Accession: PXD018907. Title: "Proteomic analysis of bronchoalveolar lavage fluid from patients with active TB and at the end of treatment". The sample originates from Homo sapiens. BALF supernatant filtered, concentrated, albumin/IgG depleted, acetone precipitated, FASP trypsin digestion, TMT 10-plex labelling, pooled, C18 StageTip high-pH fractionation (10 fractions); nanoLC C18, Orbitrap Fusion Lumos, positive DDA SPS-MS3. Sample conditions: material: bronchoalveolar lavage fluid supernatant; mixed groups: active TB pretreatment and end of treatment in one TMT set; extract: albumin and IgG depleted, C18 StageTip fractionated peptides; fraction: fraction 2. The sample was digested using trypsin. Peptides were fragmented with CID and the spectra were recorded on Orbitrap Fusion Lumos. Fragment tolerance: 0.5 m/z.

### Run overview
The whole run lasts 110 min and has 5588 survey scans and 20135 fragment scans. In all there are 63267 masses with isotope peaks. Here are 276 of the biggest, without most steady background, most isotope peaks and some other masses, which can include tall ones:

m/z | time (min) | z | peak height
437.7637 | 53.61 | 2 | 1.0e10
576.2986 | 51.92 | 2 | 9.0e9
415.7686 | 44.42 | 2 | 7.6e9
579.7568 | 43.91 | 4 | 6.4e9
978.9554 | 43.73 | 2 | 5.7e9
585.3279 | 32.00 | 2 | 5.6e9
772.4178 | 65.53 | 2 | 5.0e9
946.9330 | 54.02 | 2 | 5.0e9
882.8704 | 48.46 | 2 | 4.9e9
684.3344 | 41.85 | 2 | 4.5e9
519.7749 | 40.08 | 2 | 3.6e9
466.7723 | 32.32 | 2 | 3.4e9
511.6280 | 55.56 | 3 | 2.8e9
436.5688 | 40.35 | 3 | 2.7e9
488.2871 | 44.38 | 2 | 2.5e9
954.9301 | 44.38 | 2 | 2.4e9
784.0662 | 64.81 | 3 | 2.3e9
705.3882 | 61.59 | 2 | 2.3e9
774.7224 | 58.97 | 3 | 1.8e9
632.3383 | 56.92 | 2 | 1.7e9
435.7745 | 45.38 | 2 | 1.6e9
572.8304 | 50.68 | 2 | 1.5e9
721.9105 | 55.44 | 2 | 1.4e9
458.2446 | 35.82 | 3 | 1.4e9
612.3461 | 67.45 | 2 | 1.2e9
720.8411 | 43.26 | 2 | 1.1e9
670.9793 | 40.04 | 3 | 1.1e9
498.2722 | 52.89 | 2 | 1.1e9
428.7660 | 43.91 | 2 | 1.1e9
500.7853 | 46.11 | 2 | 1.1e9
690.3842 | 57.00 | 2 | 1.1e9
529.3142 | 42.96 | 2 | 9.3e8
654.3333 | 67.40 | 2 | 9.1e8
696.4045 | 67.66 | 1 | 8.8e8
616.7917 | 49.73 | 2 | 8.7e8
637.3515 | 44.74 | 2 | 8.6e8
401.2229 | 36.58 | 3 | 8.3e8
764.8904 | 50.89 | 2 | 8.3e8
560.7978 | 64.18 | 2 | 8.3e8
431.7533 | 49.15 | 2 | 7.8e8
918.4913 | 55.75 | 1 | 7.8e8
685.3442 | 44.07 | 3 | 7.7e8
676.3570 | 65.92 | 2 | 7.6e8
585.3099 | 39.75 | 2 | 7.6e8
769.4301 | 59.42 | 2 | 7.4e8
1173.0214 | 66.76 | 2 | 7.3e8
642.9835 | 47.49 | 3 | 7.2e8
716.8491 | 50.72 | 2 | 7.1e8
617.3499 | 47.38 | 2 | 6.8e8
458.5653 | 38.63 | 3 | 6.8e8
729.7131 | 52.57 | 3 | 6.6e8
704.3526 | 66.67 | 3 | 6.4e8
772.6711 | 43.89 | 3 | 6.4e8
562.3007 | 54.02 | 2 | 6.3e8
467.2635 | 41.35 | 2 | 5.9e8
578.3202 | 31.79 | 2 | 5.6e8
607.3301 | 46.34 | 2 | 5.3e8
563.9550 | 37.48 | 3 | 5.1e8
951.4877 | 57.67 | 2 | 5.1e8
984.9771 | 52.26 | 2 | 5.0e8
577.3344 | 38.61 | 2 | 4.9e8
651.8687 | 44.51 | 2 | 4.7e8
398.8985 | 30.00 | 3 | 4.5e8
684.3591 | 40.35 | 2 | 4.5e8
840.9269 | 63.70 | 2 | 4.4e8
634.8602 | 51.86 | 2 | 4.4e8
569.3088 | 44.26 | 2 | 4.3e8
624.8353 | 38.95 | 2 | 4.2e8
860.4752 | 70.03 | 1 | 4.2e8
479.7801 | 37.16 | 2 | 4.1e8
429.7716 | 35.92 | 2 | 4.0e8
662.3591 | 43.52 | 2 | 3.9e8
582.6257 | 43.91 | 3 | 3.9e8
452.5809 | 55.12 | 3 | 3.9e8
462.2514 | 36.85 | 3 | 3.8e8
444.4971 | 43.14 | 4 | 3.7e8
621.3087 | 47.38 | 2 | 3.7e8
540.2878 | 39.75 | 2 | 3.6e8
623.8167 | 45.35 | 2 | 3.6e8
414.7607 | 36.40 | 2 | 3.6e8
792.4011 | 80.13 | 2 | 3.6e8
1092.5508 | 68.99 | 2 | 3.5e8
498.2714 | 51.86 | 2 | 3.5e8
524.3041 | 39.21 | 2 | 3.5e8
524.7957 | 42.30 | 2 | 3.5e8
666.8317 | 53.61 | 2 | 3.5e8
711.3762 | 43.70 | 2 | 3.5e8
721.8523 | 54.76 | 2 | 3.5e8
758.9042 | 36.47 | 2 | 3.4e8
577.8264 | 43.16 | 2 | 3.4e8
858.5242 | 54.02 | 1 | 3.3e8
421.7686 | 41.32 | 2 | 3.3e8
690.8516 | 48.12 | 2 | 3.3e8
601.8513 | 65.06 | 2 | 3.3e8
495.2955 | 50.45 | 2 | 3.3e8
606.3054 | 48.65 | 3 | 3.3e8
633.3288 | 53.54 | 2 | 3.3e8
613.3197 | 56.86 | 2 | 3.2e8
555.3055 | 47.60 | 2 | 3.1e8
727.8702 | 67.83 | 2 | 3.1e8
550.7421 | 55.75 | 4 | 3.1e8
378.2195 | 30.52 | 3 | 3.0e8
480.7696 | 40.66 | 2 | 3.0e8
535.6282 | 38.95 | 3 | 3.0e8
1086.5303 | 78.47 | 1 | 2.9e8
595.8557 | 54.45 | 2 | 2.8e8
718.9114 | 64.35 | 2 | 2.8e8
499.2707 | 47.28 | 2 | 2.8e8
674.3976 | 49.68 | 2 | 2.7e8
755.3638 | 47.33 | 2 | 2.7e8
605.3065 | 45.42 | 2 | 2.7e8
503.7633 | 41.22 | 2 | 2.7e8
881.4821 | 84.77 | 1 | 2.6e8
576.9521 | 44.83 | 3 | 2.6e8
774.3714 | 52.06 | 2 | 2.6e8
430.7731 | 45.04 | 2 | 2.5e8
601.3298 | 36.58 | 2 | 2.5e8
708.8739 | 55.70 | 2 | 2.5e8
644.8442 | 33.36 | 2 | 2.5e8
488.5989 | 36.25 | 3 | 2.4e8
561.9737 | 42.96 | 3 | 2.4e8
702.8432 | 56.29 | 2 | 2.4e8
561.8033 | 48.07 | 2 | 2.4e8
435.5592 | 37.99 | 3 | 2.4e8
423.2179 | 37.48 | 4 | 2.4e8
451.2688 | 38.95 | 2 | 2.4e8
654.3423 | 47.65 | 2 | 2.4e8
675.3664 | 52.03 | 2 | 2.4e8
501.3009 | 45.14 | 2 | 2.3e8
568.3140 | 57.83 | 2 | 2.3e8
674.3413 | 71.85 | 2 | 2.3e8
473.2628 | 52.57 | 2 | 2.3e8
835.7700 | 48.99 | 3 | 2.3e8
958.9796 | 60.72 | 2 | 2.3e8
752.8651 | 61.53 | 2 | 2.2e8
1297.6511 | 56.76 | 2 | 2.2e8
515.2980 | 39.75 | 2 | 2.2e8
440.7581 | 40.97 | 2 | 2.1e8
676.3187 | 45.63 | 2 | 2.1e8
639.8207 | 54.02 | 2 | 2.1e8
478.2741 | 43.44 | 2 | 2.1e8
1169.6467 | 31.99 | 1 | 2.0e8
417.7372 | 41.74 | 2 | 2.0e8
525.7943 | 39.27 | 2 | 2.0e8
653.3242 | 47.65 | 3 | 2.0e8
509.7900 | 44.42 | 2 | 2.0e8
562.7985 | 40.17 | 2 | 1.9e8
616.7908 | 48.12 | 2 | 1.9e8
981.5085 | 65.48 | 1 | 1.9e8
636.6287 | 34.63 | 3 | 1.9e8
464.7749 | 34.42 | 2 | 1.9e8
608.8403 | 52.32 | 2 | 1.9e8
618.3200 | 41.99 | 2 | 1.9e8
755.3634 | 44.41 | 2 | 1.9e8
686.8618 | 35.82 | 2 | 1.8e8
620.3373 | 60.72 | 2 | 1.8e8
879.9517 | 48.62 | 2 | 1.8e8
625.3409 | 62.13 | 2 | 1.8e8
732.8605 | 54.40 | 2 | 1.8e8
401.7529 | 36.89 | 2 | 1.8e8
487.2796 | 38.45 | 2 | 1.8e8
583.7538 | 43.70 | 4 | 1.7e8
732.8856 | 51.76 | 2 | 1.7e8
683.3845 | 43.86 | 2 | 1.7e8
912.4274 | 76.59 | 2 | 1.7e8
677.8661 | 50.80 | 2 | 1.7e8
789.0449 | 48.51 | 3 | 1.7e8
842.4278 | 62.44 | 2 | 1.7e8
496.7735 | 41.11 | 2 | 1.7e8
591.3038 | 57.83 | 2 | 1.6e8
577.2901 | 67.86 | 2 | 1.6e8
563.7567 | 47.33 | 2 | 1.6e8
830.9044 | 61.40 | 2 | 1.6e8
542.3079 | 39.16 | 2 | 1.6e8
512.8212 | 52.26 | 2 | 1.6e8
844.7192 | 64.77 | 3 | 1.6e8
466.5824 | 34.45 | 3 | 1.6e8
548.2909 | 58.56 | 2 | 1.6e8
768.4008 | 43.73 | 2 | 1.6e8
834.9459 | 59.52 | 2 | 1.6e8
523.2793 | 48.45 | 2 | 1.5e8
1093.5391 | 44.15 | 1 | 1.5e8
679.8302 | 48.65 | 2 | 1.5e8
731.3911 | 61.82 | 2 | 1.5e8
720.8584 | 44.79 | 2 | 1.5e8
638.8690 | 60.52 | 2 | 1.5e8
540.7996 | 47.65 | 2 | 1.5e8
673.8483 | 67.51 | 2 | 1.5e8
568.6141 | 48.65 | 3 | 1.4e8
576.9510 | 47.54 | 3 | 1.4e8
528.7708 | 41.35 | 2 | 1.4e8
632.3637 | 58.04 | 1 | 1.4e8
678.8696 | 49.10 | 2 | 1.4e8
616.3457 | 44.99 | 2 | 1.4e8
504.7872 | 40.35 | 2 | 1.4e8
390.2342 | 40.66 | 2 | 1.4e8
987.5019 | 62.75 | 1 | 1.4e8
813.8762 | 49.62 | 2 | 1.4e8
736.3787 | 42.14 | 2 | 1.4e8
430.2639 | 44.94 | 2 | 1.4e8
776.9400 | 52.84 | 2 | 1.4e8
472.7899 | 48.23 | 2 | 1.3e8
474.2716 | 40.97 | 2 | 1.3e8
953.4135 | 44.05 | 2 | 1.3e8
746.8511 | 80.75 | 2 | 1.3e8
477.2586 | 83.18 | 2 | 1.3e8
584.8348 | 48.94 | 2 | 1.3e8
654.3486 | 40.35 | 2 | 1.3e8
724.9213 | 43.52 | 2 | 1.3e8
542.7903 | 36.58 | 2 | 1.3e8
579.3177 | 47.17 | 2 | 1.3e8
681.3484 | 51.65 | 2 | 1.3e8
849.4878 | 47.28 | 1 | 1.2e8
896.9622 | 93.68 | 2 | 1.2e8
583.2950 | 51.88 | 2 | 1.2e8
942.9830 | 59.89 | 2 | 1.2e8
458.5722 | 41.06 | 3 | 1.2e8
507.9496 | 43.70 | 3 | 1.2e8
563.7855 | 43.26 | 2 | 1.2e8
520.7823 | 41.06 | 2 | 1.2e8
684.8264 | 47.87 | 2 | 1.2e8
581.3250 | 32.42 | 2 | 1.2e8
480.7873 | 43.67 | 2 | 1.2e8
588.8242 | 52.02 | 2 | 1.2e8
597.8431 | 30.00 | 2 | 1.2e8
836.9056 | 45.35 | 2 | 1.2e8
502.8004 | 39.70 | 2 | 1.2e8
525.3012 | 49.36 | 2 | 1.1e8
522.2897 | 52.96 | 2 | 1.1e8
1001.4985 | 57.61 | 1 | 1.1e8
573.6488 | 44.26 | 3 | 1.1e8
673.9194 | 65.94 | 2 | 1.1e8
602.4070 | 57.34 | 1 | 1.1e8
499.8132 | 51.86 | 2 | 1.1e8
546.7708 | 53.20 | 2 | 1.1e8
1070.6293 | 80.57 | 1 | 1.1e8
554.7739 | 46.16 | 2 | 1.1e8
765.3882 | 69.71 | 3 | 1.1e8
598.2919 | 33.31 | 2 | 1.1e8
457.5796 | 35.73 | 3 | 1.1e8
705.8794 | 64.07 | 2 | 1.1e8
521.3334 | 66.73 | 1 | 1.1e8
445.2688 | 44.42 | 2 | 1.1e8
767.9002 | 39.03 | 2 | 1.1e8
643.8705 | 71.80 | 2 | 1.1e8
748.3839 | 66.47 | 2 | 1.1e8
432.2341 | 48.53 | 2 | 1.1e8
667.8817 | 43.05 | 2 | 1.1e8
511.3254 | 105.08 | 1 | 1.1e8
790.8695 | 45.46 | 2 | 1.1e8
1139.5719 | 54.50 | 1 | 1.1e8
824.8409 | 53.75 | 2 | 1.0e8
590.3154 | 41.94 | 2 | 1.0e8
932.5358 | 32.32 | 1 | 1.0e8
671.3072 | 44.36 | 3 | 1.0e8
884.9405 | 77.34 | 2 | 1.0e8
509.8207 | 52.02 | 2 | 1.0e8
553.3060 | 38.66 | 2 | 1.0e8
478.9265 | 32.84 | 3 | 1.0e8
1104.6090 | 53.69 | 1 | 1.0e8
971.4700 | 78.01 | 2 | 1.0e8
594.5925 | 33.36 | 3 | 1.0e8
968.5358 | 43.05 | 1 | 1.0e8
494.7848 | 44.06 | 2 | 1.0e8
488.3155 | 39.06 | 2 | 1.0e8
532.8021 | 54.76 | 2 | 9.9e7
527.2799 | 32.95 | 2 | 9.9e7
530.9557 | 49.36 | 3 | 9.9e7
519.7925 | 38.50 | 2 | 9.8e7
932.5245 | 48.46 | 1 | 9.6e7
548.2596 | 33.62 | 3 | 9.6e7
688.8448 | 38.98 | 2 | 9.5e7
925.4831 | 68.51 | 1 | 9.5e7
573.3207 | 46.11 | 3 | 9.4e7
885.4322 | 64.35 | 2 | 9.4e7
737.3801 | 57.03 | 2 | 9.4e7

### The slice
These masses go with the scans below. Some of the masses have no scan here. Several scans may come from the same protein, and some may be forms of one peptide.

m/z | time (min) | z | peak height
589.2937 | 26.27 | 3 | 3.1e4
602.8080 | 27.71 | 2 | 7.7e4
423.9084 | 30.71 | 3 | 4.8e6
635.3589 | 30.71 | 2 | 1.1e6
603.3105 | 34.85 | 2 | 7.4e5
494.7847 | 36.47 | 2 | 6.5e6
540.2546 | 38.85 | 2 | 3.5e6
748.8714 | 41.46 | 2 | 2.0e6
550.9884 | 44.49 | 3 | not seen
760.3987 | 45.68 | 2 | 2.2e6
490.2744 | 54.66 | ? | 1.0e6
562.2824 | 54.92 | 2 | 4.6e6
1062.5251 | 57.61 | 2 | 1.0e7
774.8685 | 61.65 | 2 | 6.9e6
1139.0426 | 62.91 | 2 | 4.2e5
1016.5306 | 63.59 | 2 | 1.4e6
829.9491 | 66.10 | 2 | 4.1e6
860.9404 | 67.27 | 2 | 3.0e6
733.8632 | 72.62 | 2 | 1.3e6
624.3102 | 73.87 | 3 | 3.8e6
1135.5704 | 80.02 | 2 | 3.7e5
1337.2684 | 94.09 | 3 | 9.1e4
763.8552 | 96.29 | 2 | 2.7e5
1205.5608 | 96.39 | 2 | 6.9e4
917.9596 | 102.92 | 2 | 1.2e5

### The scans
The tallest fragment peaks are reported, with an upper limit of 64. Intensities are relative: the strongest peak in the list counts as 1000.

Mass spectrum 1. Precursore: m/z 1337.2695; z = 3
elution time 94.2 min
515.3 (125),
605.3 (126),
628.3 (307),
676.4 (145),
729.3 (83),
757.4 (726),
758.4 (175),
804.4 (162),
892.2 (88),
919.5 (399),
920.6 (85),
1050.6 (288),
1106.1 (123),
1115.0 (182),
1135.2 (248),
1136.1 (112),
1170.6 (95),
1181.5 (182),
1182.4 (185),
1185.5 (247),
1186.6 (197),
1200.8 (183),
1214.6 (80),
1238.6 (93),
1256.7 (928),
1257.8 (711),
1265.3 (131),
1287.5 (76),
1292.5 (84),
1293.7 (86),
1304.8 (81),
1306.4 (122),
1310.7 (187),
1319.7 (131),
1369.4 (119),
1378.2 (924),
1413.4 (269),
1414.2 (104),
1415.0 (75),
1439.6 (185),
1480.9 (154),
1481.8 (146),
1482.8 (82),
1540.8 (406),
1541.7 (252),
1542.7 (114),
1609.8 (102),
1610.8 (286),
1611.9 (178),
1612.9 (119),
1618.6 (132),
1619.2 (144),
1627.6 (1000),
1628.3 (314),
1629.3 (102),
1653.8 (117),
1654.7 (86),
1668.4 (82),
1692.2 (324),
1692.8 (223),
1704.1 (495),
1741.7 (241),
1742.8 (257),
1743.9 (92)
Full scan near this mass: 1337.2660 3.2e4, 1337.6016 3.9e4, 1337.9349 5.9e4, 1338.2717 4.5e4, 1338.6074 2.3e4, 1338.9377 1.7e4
Ions assigned:
515.3,b3
605.3,y3
628.3,b4
676.4,y4
757.4,b5
758.4,b5 iso1
804.4,y5
892.2,y13²⁺
919.5,y6
920.6,y6 iso1
1050.6,y7
1115.0,b19²⁺
1135.2,y18²⁺
1181.5,y8
1185.5,b9
1186.6,b9 iso1
1200.8,y19²⁺
1238.6,b10-H2O
1256.7,b10
1257.8,b10 iso1
1265.3,y20²⁺
1293.7,y9-NH3
1310.7,y9
1413.4,y23²⁺
1439.6,y10
1480.9,b25²⁺
1540.8,y11
1541.7,y11 iso1
1610.8,b13
1611.9,b13 iso1
1627.6,y27²⁺
1653.8,y12
1654.7,y12 iso1
1692.2,y28²⁺
1741.7,b14
1742.8,b14 iso1
Suggested sequence: (tmt)-EGVIEPDTDAPQEMGDENAEITEEMMDQANDK(tmt) - 99%

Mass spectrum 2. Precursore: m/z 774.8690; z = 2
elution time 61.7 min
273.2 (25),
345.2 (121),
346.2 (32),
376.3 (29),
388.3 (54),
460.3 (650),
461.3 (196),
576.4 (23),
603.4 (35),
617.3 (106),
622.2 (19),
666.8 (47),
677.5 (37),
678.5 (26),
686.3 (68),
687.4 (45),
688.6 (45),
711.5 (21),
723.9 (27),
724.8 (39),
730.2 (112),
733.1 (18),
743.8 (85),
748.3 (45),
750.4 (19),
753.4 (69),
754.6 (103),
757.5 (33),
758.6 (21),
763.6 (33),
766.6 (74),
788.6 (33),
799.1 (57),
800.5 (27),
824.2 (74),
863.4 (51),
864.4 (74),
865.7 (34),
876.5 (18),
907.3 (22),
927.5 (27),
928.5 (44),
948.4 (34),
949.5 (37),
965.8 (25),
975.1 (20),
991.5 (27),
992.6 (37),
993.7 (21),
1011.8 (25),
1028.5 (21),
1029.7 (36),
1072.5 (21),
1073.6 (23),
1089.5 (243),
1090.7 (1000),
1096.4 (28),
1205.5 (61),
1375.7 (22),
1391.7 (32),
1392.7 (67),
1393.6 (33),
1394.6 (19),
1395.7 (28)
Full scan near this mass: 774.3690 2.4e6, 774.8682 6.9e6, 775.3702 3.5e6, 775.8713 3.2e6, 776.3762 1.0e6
Ions assigned:
345.2,b1
460.3,b2
461.3,b2 iso1
622.2,y4
686.3,b4
750.4,y5
863.4,y6
927.5,b6
992.6,y7
993.7,y7 iso1
1028.5,b7
1072.5,y8-NH3
1089.5,y8
Suggested sequence: (tmt)-DDPELQTWC(cam)R - 99%

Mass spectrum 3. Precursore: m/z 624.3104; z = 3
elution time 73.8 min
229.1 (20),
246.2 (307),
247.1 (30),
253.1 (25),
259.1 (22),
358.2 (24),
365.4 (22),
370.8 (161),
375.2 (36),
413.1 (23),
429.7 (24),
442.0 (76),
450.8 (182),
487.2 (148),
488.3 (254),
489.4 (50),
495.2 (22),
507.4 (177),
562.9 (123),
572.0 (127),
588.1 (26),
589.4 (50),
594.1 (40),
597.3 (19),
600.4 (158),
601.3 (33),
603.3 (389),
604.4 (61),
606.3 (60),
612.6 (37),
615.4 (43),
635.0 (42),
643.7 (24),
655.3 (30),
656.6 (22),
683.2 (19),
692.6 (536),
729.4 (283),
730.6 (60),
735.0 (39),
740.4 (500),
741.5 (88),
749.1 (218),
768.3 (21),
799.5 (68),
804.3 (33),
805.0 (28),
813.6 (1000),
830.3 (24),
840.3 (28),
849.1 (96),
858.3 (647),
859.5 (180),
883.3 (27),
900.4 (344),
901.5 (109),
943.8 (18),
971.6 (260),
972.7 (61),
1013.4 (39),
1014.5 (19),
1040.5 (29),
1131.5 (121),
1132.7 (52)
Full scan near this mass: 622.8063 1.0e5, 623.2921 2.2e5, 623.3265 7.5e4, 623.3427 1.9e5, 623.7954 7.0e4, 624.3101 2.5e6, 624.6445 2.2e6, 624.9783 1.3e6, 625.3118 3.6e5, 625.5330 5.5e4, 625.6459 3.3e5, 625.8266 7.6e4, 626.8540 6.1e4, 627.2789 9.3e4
Ions assigned:
246.2,y2
358.2,b1
370.8,y6²⁺
375.2,y3
450.8,y7²⁺
487.2,b2
488.3,y4
489.4,y4 iso1
507.4,y8²⁺
562.9,y9-H2O²⁺
572.0,y9²⁺
600.4,b3
601.3,b3 iso1
603.3,y5
604.4,y5 iso1
635.0,b8²⁺
692.6,b9²⁺
729.4,b4
730.6,b4 iso1
740.4,y6
741.5,y6 iso1
749.1,b10²⁺
813.6,b11²⁺
849.1,b12²⁺
858.3,b5
859.5,b5 iso1
883.3,y7-NH3
900.4,y7
901.5,y7 iso1
971.6,b6
972.7,b6 iso1
1013.4,y8
1014.5,y8 iso1
1131.5,b7
1132.7,b7 iso1
Suggested sequence: (tmt)-QELEEIC(cam)HDLEAR - 99%

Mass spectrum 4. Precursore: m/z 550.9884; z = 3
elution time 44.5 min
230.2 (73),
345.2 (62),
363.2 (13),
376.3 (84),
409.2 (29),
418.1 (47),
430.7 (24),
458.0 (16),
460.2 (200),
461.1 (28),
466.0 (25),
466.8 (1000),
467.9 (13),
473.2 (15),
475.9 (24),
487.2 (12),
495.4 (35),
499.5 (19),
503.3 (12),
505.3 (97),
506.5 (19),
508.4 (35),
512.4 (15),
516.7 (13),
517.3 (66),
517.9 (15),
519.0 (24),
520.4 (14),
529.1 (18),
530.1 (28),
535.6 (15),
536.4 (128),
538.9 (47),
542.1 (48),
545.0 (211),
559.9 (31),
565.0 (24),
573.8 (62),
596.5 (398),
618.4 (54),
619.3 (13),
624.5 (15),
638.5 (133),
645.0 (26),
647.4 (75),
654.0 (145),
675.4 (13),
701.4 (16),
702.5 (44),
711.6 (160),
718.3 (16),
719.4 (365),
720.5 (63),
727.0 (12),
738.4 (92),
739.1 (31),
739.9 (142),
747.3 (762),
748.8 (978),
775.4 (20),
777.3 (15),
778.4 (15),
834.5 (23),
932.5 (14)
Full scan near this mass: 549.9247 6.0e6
Ions assigned:
345.2,b1
376.3,y1
460.2,b2
461.1,b2 iso1
466.8,b4²⁺
505.3,y2
506.5,y2 iso1
508.4,b5-H2O²⁺
517.3,b5²⁺
545.0,prec-H2O³⁺
573.8,b6²⁺
596.5,y6²⁺
618.4,y3
619.3,y3 iso1
638.5,b7²⁺
654.0,y7²⁺
719.4,y4
720.5,y4 iso1
834.5,y5
932.5,b4
Suggested sequence: (tmt)-DDK(tmt)DTIEK(tmt) - 99%

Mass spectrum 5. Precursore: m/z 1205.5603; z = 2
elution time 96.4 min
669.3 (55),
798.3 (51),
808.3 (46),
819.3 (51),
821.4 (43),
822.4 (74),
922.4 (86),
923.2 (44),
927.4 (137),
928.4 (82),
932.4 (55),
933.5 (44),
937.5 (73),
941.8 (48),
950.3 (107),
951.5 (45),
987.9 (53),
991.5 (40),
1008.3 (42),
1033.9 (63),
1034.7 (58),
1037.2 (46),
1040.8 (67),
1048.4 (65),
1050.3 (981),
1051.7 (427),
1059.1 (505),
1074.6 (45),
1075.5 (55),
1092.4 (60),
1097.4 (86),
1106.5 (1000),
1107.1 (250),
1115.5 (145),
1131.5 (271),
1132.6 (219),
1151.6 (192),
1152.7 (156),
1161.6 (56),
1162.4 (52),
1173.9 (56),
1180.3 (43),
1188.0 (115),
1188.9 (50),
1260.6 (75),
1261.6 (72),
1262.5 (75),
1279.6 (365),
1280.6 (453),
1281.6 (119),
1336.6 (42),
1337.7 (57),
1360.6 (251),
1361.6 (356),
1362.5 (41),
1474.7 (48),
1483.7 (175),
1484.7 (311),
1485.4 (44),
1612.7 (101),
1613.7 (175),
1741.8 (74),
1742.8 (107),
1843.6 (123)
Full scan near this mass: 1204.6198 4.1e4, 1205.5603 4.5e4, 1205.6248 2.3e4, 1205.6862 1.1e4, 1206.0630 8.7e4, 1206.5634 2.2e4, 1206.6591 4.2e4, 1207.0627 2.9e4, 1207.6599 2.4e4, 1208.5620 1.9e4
Ions assigned:
669.3,y6
798.3,y7
808.3,b5
927.4,y8
928.4,y8 iso1
937.5,b6
1050.3,b7
1074.6,y9
1131.5,y10
1132.6,y10 iso1
1151.6,b8
1152.7,b8 iso1
1262.5,b9-NH3
1279.6,b9
1336.6,b10
1360.6,y12
1483.7,b11
1612.7,b12
1741.8,b13
Suggested sequence: (tmt)-AYSQEEITQGFEETGDTLY - 99%

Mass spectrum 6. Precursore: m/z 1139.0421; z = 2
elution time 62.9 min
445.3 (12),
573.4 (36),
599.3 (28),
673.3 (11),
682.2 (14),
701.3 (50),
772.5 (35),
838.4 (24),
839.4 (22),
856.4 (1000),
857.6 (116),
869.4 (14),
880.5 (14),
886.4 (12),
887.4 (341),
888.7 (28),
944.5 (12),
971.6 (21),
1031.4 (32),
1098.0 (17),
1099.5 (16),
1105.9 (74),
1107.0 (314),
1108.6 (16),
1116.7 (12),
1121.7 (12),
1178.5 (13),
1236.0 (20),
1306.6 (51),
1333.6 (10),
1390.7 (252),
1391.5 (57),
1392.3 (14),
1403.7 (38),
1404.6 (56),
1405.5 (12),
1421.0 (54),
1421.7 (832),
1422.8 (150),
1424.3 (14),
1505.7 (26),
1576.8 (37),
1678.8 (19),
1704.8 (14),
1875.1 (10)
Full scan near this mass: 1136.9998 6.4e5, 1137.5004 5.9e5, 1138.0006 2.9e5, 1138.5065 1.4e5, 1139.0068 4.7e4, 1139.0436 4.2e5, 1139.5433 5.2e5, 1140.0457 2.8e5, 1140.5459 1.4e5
Ions assigned:
445.3,b2
573.4,b3
599.3,y5
701.3,b4
772.5,b5
838.4,y7-H2O
856.4,y7
857.6,y7 iso1
869.4,b6-H2O
887.4,b6
971.6,y8
1031.4,b8
1306.6,b10
1390.7,y12
1391.5,y12 iso1
1403.7,b11-H2O
1404.6,b11-NH3
1405.5,b11-NH3 iso1
1421.7,b11
1422.8,b11 iso1
1505.7,y13
1576.8,y14
1678.8,b13
Suggested sequence: (tmt)-SQQQADGSFQDPC(cam)PVLDR - 99%

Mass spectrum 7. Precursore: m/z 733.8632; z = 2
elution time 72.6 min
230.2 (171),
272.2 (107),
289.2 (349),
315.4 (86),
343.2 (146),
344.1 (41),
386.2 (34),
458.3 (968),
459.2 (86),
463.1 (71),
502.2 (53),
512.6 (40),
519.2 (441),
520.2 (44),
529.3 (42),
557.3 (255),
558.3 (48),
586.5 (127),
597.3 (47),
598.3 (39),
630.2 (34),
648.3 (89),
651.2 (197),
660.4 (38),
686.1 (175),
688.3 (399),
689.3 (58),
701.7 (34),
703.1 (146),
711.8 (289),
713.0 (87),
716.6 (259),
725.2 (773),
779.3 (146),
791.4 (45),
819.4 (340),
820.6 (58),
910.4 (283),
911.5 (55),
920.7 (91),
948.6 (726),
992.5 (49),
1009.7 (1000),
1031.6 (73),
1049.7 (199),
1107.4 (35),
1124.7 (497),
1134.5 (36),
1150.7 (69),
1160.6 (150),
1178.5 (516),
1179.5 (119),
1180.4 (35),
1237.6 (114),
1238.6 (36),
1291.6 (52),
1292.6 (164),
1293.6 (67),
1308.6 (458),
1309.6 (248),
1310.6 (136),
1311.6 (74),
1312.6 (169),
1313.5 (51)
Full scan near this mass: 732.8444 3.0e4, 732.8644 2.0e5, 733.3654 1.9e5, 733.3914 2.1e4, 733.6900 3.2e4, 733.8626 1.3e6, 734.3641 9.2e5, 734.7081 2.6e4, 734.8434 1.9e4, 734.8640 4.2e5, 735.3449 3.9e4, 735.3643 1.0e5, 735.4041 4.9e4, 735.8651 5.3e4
Ions assigned:
272.2,y2-NH3
289.2,y2
315.4,a1
343.2,b1
458.3,b2
459.2,b2 iso1
502.2,y4-NH3
519.2,y4
520.2,y4 iso1
529.3,a3
557.3,b3
558.3,b3 iso1
630.2,y5-H2O
648.3,y5
660.4,a4
688.3,b4
689.3,b4 iso1
725.2,prec-H2O²⁺
779.3,y6
791.4,a5
819.4,b5
910.4,y7
911.5,y7 iso1
948.6,b6
992.5,y8-NH3
1009.7,y8
1031.6,b7-H2O
1107.4,y9-NH3
1160.6,b8-H2O
1178.5,b8
1179.5,b8 iso1
1292.6,b9
1293.6,b9 iso1
Suggested sequence: (tmt)-LDVMMETENR - 99%

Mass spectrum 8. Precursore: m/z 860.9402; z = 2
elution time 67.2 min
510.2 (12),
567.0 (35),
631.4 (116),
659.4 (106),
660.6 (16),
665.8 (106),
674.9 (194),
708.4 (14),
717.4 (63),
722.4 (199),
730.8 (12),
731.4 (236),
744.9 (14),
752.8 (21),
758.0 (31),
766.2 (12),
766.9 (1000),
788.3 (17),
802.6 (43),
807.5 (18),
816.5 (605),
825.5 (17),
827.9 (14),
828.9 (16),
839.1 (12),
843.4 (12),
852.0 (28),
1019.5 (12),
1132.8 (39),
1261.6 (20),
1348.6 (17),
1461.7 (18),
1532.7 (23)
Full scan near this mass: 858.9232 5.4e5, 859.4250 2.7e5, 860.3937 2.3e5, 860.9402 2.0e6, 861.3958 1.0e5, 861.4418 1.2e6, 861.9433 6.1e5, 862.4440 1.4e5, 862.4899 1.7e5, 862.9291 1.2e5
Ions assigned:
567.0,b8²⁺
631.4,a4
659.4,b4
665.8,b10-H2O²⁺
674.9,b10²⁺
722.4,b11-H2O²⁺
731.4,b11²⁺
758.0,b12-H2O²⁺
766.9,b12²⁺
816.5,b13²⁺
852.0,prec-H2O²⁺
1019.5,b7
1261.6,b9
1348.6,b10
1461.7,b11
1532.7,b12
Suggested sequence: (tmt)-RGTDEC(cam)AIESIAVA - 99%

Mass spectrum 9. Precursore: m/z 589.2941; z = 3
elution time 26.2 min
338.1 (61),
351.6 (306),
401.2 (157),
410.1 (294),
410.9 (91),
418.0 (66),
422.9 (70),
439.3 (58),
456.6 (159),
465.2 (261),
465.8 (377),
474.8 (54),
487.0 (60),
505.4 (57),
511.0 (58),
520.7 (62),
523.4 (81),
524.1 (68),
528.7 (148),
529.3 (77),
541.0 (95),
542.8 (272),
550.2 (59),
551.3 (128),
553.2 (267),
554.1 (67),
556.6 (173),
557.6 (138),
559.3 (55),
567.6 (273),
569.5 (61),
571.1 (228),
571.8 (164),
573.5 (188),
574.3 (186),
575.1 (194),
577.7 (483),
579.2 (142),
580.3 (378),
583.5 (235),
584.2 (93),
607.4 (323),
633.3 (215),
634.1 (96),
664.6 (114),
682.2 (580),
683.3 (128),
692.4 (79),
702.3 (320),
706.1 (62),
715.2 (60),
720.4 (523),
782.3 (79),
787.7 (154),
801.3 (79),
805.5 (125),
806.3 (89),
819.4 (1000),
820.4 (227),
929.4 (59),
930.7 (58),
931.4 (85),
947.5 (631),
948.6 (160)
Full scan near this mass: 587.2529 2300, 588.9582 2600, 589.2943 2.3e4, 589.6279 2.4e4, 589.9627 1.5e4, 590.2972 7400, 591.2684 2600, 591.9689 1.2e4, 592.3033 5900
Ions assigned:
338.1,y2
410.1,y6²⁺ or b6²⁺
439.3,y3
505.4,b3
542.8,b8²⁺
553.2,y4
554.1,y4 iso1
567.6,y9²⁺
583.5,prec-H2O³⁺
607.4,b9²⁺
633.3,b4
634.1,b4 iso1
664.6,b10²⁺
682.2,y5
683.3,y5 iso1
702.3,b5-H2O
720.4,b5
819.4,y6 or b6
947.5,y7 or b7
Suggested sequence: (tmt)-TSSQSVQHENTYR - 99%

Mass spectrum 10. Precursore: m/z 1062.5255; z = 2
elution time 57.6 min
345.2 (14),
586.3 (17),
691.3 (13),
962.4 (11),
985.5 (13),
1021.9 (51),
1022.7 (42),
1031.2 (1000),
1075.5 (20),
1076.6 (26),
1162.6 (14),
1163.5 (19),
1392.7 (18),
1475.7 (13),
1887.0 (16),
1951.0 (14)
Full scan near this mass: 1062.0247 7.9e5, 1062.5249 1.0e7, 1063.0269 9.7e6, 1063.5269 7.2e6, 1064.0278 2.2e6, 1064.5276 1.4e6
Ions assigned:
345.2,b1
691.3,y7
962.4,b6
1075.5,y11
1162.6,y12
Suggested sequence: (tmt)-DIQM(ox)TQSPSSLSASVGDR - 90%

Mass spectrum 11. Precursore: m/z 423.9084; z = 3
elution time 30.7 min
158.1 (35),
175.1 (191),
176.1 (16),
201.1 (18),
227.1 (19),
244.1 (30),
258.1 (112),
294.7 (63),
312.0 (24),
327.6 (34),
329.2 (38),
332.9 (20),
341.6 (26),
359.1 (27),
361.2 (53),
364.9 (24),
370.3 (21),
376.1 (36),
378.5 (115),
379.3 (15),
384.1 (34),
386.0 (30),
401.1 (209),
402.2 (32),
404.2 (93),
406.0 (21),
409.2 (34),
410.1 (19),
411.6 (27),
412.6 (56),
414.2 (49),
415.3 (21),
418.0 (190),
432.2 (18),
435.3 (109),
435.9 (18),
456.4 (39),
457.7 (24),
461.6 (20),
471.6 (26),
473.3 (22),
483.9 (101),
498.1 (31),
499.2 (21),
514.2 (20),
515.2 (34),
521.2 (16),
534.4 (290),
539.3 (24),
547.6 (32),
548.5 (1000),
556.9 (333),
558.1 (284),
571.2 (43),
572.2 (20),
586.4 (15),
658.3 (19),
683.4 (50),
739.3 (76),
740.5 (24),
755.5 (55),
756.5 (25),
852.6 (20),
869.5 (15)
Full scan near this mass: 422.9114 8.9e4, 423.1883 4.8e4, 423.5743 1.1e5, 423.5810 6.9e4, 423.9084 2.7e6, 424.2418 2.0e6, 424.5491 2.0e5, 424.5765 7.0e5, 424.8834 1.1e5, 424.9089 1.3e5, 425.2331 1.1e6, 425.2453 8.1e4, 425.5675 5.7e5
Ions assigned:
158.1,y1-NH3
175.1,y1
258.1,b2²⁺ or y4²⁺
359.1,b1
378.5,y7²⁺ or b5²⁺
384.1,y3-NH3
401.1,y3
402.2,y3 iso1
418.0,prec-H2O³⁺
435.3,b6²⁺
456.4,y8²⁺
483.9,b7²⁺
514.2,y4
515.2,b2
548.5,b8²⁺
571.2,y5
572.2,y5 iso1
658.3,y6
755.5,y7
869.5,b6
Suggested sequence: (tmt)-ERPSGIPER - 99%

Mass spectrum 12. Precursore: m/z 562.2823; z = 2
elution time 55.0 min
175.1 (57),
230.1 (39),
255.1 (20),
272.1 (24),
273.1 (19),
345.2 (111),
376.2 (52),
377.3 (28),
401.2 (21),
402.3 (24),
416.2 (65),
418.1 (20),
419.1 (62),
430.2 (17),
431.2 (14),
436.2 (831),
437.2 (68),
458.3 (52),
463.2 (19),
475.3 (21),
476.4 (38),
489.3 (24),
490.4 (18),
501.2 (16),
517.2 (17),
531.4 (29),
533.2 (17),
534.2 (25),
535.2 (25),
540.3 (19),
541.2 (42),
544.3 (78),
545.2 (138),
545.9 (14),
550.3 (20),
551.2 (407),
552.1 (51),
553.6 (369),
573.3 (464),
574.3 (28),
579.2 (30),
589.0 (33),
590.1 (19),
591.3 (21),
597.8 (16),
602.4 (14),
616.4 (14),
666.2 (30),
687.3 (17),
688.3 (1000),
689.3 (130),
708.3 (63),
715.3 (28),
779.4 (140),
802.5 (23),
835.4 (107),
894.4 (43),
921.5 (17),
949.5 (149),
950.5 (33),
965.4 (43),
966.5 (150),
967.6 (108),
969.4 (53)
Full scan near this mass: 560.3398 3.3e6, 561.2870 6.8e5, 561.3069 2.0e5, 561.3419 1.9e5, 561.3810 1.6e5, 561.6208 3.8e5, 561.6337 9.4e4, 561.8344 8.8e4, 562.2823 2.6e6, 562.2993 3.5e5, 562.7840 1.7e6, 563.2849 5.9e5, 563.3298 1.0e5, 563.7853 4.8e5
Ions assigned:
175.1,y1
272.1,y2-NH3
345.2,b1
419.1,y3-NH3
436.2,y3
437.2,y3 iso1
458.3,b2
534.2,y4-NH3
545.2,a3
551.2,y4
552.1,y4 iso1
553.6,prec-H2O²⁺
573.3,b3
574.3,b3 iso1
666.2,y5
688.3,b4
689.3,b4 iso1
779.4,y6
835.4,b5
949.5,b6
950.5,b6 iso1
Suggested sequence: (tmt)-DLDDFNR - 99%

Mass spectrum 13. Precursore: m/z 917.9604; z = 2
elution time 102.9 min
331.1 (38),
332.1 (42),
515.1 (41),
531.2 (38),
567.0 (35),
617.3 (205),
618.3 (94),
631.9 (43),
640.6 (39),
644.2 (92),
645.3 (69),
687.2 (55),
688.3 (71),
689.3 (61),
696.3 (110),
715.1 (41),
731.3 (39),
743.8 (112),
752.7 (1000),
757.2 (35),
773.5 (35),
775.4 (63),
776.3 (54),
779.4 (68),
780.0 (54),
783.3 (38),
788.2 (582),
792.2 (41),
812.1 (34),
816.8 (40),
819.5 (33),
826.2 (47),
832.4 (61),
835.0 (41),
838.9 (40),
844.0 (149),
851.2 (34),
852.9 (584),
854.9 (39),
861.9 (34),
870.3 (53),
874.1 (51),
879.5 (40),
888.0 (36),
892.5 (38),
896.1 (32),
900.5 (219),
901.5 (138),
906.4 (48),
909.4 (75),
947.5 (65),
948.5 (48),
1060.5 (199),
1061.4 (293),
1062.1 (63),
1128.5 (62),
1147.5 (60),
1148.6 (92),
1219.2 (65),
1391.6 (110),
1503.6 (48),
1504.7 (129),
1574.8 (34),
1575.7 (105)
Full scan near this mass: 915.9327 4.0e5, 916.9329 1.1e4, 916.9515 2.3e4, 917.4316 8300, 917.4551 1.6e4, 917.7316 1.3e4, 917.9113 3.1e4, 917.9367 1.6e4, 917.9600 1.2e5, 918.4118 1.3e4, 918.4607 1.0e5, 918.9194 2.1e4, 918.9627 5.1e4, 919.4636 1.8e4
Ions assigned:
332.1,y3
644.2,b4
688.3,y6
731.3,b5
757.2,y7-H2O
775.4,y7
832.4,b6
947.5,b7
948.5,b7 iso1
1060.5,b8
1147.5,b9
1503.6,b12
1574.8,b13
Suggested sequence: (tmt)-LEGDSTDLSDQIAEL - 90%

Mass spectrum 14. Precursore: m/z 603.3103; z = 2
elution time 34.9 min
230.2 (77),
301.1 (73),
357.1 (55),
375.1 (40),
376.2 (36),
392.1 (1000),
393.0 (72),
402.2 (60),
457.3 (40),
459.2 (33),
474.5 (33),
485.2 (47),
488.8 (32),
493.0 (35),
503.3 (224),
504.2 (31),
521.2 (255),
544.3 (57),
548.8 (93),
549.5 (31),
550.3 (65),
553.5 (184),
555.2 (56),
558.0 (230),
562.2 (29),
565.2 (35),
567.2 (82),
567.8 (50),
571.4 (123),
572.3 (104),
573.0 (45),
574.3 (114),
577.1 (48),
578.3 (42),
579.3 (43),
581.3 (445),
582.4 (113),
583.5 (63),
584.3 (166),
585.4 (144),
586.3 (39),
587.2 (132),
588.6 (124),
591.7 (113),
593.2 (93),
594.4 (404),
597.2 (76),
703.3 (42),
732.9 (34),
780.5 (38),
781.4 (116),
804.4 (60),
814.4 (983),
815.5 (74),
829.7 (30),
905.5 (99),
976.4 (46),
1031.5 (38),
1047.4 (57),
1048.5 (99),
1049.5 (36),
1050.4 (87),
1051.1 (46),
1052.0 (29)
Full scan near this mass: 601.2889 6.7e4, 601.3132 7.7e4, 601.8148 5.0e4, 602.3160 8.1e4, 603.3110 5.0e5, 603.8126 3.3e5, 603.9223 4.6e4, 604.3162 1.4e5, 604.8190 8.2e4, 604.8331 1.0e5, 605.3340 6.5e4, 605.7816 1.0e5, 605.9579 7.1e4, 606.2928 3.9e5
Ions assigned:
301.1,b1
375.1,y3-NH3
392.1,y3
393.0,y3 iso1
402.2,b2
485.2,b3-H2O
503.3,b3
504.2,b3 iso1
574.3,a4
584.3,b4-H2O
587.2,y5-NH3
594.4,prec-H2O²⁺
703.3,y6
804.4,y7
814.4,b6
815.5,b6 iso1
905.5,y8
1031.5,b8
Suggested sequence: (tmt)-ATTVPDGC(cam)R - 75%

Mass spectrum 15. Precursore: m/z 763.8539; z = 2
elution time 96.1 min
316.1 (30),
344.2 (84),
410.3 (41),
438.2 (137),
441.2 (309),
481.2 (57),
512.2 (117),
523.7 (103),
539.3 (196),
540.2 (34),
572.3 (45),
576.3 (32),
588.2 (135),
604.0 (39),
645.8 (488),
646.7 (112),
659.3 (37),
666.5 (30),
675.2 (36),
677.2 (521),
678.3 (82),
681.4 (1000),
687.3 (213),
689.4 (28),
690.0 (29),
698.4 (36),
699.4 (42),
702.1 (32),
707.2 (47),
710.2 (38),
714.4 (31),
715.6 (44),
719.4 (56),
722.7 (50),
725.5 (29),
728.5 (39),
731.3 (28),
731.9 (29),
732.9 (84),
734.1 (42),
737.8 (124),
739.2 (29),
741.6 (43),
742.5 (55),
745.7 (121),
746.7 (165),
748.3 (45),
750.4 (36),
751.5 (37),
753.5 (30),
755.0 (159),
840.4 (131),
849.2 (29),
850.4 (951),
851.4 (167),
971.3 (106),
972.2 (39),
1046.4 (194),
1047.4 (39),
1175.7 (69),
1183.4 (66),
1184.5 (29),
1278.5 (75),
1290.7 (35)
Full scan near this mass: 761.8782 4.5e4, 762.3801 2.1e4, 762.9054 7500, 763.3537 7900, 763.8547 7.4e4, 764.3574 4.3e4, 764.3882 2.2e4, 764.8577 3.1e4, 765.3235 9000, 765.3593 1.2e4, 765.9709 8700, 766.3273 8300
Ions assigned:
316.1,a1
344.2,b1
441.2,b2
481.2,y4
572.3,b3
677.2,y6
678.3,y6 iso1
687.3,b4
755.0,prec-H2O²⁺
840.4,y7
850.4,b5
851.4,b5 iso1
1046.4,b7
1047.4,b7 iso1
1183.4,y10
1184.5,y10 iso1
Suggested sequence: (tmt)-NPMDYPVEDAF - 99%

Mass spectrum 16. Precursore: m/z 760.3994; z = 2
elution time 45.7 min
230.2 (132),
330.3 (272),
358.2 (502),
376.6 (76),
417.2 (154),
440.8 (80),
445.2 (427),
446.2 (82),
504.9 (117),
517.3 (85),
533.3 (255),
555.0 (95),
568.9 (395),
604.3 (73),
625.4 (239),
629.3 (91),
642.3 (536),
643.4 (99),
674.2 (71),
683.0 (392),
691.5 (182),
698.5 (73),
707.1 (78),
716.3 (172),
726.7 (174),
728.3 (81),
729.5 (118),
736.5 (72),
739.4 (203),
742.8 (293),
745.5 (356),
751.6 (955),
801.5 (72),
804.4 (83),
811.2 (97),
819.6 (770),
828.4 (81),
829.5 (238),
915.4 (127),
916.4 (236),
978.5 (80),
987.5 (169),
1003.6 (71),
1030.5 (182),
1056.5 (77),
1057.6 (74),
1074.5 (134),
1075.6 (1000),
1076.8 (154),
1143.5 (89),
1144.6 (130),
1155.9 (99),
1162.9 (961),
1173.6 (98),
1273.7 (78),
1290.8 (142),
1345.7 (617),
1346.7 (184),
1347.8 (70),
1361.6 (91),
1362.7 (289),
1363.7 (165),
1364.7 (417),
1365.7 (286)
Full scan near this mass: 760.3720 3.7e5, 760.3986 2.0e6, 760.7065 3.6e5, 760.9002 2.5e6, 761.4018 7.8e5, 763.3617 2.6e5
Against scan 10, the neutral mass is about 604.25 Da lighter. The peaks in common include that scan's y7 and y11. Shifted by that mass: that scan's b6 to 358.2 (b1 here).
Ions assigned:
330.3,a1
358.2,b1
417.2,a2
445.2,b2
446.2,y4
533.3,y5
604.3,y6
629.3,b4
674.2,y7-NH3
691.5,y7
698.5,b5-H2O
716.3,b5
751.6,prec-H2O²⁺
801.5,a6
804.4,y8
829.5,b6
916.4,b7
978.5,y10
987.5,b8
1056.5,b9-H2O
1074.5,b9
1075.6,y11
1144.6,y12-H2O
1173.6,b10
1345.7,b12
1346.7,b12 iso1
Suggested sequence: (tmt)-QSPSSLSASVGDR - 99%

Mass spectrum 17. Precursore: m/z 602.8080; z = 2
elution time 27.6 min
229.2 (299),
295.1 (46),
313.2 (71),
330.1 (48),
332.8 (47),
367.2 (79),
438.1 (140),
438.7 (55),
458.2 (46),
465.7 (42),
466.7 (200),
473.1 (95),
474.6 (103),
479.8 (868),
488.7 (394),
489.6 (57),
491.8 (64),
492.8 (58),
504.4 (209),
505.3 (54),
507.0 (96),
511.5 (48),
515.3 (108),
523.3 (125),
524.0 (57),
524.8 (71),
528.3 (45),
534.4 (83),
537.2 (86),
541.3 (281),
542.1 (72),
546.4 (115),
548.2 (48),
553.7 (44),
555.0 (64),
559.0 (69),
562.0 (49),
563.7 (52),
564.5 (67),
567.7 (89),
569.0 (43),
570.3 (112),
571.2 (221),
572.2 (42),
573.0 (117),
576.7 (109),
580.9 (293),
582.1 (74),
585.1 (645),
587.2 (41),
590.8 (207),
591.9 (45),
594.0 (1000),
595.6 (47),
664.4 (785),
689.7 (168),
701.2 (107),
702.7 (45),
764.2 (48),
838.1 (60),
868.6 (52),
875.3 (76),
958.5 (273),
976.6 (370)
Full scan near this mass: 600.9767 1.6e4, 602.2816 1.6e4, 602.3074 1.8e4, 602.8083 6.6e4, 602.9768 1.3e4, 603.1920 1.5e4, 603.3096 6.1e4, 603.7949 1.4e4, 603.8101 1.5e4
Ions assigned:
229.2,y2
330.1,y3
367.2,b1
488.7,b6²⁺
504.4,b2
505.3,b2 iso1
523.3,y5-H2O
541.3,y5
542.1,y5 iso1
594.0,prec-H2O²⁺
664.4,b3
701.2,y6
875.3,b5
958.5,b6-H2O
976.6,b6
Suggested sequence: (tmt)-HHC(cam)PNTPI - 98%

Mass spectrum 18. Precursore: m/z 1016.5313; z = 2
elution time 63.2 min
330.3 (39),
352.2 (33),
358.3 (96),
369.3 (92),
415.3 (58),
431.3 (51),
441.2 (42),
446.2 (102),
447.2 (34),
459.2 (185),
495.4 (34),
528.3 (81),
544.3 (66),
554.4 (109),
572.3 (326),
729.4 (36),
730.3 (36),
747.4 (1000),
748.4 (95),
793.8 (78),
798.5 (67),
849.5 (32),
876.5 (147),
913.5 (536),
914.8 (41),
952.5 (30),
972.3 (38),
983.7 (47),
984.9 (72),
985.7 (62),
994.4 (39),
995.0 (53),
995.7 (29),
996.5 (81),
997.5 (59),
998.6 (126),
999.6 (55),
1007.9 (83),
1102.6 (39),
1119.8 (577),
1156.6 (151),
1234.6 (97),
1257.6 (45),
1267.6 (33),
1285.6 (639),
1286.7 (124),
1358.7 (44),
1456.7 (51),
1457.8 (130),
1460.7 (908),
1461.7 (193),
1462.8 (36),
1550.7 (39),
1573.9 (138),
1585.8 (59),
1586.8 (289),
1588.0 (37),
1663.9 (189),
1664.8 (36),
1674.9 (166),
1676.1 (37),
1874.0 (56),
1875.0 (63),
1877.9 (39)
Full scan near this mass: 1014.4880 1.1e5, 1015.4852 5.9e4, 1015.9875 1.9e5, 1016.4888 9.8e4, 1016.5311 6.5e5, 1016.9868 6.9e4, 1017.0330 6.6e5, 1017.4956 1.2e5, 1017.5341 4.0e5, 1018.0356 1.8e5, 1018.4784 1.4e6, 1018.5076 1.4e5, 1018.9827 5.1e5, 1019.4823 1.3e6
Ions assigned:
330.3,a1
352.2,y3-NH3
358.3,b1
369.3,y3
431.3,a2
441.2,b2-H2O
459.2,b2
544.3,a3
554.4,b3-H2O
572.3,b3
729.4,y7-H2O
747.4,y7
748.4,y7 iso1
798.5,b5
876.5,y8
913.5,b6
1007.9,prec-H2O²⁺
1102.6,y10-NH3
1119.8,y10
1156.6,b8
1234.6,y11
1257.6,a9
1267.6,b9-H2O
1285.6,b9
1286.7,b9 iso1
1460.7,y13
1550.7,b12
1573.9,y14
1663.9,b13
1664.8,b13 iso1
1674.9,y15
Suggested sequence: (tmt)-QTLPEDNEEPPALPPR - 99%

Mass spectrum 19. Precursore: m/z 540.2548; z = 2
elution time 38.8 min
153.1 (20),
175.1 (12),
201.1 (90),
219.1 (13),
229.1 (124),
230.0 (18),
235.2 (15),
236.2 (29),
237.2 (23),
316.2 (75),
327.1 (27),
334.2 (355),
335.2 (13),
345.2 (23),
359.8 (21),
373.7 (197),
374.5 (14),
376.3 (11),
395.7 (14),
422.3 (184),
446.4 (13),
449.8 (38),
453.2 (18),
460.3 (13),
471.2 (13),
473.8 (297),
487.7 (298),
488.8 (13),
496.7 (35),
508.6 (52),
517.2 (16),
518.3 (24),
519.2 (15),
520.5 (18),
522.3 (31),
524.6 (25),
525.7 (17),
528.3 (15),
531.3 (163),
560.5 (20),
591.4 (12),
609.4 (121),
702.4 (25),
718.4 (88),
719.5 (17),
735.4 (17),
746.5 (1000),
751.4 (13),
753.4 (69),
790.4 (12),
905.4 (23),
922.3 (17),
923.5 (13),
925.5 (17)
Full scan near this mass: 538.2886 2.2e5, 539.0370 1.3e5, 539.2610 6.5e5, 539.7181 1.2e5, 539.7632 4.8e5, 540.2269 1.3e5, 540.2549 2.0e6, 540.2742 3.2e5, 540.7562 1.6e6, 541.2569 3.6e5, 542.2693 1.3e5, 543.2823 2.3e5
Ions assigned:
236.2,y4²⁺
237.2,y2
316.2,y3-H2O
334.2,y3
345.2,b1
373.7,b4²⁺
422.3,b5²⁺
487.7,b6²⁺
531.3,prec-H2O²⁺
609.4,b3
718.4,a4 or y6-NH3
746.5,b4
Suggested sequence: (tmt)-DTYHPMS - 99%

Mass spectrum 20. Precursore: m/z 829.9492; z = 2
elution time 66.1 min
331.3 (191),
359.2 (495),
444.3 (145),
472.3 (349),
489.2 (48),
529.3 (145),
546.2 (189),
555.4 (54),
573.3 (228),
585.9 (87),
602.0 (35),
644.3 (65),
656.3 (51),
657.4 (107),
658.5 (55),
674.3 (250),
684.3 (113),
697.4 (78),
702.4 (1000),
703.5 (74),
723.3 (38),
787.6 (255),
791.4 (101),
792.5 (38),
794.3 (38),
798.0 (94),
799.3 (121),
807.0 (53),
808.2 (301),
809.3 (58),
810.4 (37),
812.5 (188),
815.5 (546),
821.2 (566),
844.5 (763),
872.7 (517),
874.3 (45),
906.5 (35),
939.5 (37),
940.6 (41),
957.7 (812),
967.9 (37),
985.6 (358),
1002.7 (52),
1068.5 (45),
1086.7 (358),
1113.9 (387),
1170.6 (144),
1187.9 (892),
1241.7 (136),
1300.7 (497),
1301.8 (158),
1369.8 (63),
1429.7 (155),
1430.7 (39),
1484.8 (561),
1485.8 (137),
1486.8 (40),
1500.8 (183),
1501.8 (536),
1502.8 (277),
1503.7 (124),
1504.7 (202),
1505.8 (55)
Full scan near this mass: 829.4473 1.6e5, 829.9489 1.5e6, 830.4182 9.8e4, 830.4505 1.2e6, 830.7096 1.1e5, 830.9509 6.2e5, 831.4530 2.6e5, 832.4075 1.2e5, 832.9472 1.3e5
Ions assigned:
331.3,a1
359.2,b1
444.3,a2
472.3,b2
489.2,y4
529.3,y5-NH3
546.2,y5
555.4,b3-H2O
573.3,b3
656.3,y6-H2O
657.4,y6-NH3
658.5,y6-NH3 iso1
674.3,y6
684.3,b4-H2O
702.4,b4
703.5,b4 iso1
787.6,y7 or a5
815.5,b5
821.2,prec-H2O²⁺
844.5,y8
872.7,b6
939.5,y9-H2O
940.6,y9-NH3
957.7,y9
985.6,b7
1068.5,y10-H2O
1086.7,y10
1113.9,b8
1170.6,b9 or y11-NH3
1187.9,y11
1241.7,b10
1300.7,y12
1301.8,y12 iso1
1369.8,b11
1484.8,b12
1485.8,b12 iso1
Suggested sequence: (tmt)-EITEIGLQGAQDR - 99%

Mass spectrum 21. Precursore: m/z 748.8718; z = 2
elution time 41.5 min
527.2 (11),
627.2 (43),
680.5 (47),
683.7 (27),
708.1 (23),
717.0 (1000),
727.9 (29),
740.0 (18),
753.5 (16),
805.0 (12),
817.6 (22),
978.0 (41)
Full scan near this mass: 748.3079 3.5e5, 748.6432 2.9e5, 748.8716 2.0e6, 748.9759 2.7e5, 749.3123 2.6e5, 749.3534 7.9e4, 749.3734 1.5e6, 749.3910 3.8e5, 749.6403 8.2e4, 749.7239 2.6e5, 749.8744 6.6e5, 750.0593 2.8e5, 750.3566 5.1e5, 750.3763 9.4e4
Ions assigned:
680.5,b4
817.6,y7
Suggested sequence: (tmt)-SFSEPAQQAM(ox)R - 55%

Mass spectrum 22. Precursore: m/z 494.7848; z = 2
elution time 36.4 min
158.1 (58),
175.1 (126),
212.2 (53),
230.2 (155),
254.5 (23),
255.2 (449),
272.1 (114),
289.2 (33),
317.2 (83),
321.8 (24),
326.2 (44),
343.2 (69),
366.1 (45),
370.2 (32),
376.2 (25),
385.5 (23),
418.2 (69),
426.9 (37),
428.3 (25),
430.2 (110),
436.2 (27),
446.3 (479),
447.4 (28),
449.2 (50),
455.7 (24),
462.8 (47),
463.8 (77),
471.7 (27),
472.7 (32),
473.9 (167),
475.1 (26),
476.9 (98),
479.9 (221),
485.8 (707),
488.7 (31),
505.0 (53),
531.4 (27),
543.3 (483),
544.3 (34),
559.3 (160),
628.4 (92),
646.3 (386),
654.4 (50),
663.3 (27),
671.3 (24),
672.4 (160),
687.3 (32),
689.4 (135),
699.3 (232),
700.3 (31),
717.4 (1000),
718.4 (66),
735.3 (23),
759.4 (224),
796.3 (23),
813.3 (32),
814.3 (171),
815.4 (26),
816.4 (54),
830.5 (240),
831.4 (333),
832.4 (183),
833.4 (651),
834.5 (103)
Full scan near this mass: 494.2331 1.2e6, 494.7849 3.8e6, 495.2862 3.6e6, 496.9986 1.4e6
Ions assigned:
158.1,y1-NH3
175.1,y1
272.1,y2
289.2,a1
317.2,b1
326.2,y3-NH3
343.2,y3
418.2,a2
428.3,b2-H2O
430.2,y4
446.3,b2
447.4,b2 iso1
485.8,prec-H2O²⁺
531.4,a3
543.3,y5
544.3,y5 iso1
559.3,b3
628.4,b4-H2O
646.3,b4
654.4,y6-H2O
672.4,y6
689.4,a5
699.3,b5-H2O
700.3,b5-H2O iso1
717.4,b5
718.4,b5 iso1
796.3,b6-H2O
814.3,b6
815.4,b6 iso1
Suggested sequence: (tmt)-SELSAPR - 99%

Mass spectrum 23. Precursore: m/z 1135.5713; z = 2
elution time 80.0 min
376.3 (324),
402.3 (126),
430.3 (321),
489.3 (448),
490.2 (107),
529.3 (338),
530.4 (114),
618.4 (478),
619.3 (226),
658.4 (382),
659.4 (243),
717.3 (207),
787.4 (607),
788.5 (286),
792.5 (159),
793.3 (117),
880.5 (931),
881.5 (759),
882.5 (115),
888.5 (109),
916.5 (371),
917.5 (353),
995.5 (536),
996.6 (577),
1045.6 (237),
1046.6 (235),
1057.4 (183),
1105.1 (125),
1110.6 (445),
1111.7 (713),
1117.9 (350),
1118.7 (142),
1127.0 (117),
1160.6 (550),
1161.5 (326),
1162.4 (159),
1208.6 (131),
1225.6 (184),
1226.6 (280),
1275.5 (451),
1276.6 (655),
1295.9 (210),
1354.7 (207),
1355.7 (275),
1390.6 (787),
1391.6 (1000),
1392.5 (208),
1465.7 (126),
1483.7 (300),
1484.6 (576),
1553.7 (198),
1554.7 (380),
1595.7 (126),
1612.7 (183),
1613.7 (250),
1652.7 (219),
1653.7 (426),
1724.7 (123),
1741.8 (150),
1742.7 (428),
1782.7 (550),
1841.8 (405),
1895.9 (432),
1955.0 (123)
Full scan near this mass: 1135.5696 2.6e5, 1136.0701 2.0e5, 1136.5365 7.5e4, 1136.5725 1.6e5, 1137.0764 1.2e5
Ions assigned:
376.3,y1
402.3,a2
430.3,b2
489.3,y2
490.2,y2 iso1
529.3,b3
530.4,b3 iso1
618.4,y3
619.3,y3 iso1
658.4,b4
717.3,y4
787.4,b5
788.5,b5 iso1
880.5,y5
888.5,a6
916.5,b6
995.5,y6
1045.6,b7
1110.6,y7
1160.6,b8
1161.5,b8 iso1
1208.6,y8-NH3
1225.6,y8
1275.5,b9
1354.7,y9
1390.6,b10
1465.7,y10-H2O
1483.7,y10
1553.7,b11
1595.7,y11-NH3
1612.7,y11
1652.7,b12
1724.7,y12-NH3
1741.8,y12
Suggested sequence: (tmt)-SIVEEEEDDDYVELK(tmt) - 99%

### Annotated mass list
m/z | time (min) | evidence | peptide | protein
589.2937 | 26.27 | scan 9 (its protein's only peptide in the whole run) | (tmt)-TSSQSVQHENTYR | SPRING1 (rests on one peptide)
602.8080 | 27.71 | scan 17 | (tmt)-HHC(cam)PNTPI | RAC1
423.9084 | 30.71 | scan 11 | (tmt)-ERPSGIPER | IGLV3-16 (or a close relative)
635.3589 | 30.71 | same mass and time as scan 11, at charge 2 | (tmt)-ERPSGIPER | IGLV3-16 (or a close relative)
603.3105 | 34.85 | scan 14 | (tmt)-ATTVPDGC(cam)R (uncertain) | GPRC5A, if the peptide is right
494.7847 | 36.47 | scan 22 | (tmt)-SELSAPR | GPRC5A (or a close relative)
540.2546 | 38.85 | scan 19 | (tmt)-DTYHPMS | MUC1
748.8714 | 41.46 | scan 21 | (tmt)-SFSEPAQQAM(ox)R (uncertain) | GAA, if the peptide is right
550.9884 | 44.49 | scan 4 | (tmt)-DDK(tmt)DTIEK(tmt) | RAC1 (or a close relative)
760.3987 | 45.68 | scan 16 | (tmt)-QSPSSLSASVGDR | IGKV1-27 (or a close relative)
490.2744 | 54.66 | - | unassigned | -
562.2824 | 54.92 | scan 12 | (tmt)-DLDDFNR | ALOX15
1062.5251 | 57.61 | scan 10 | (tmt)-DIQM(ox)TQSPSSLSASVGDR | IGKV1-27 (or a close relative)
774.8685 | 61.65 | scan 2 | (tmt)-DDPELQTWC(cam)R | ALOX15
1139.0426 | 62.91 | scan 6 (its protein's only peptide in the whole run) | (tmt)-SQQQADGSFQDPC(cam)PVLDR | C4A (rests on one peptide)
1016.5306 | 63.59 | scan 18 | (tmt)-QTLPEDNEEPPALPPR | HCLS1
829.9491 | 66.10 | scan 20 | (tmt)-EITEIGLQGAQDR | ALOX15
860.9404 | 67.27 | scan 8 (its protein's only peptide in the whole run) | (tmt)-RGTDEC(cam)AIESIAVA | CTSC (rests on one peptide)
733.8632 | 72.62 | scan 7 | (tmt)-LDVMMETENR | GAA
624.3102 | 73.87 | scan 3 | (tmt)-QELEEIC(cam)HDLEAR | MYH9
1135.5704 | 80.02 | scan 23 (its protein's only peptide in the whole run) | (tmt)-SIVEEEEDDDYVELK(tmt) | LRBA (rests on one peptide)
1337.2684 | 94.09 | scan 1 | (tmt)-EGVIEPDTDAPQEMGDENAEITEEMMDQANDK(tmt) | ST13
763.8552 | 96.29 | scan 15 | (tmt)-NPMDYPVEDAF | GPRC5A
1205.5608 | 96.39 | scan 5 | (tmt)-AYSQEEITQGFEETGDTLY | GPRC5A
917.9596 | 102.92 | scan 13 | (tmt)-LEGDSTDLSDQIAEL | MYH9

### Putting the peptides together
- Scans 2, 12 and 20: 3 peptides of Polyunsaturated fatty acid lipoxygenase ALOX15 (ALOX15, P16050). These scans cover residues 199-205 and 491-513 of its 662 residues.
- Scans 3 and 13: 2 peptides of Myosin-9 (MYH9, P35579). These scans cover residues 911-923 and 1053-1067 of its 1960 residues.
- Scans 4 and 17: 2 peptides of Ras-related C3 botulinum toxin substrate 1 (RAC1, P63000). These scans cover residues 103-110 and 121-128 of its 192 residues. 1 of the peptides could also come from a close relative.
- Scans 5, 15 and 22: 3 peptides of Retinoic acid-induced protein 3 (GPRC5A, Q8NFJ5). These scans cover residues 166-172, 273-283 and 299-317 of its 357 residues. 1 of the peptides could also come from a close relative. Scan 14 may belong here too.
- Scans 10 and 16: 2 peptides of Immunoglobulin kappa variable 1-27 (IGKV1-27, A0A075B6S5). These scans cover residues 23-40 of its 117 residues. Each could also come from a close relative.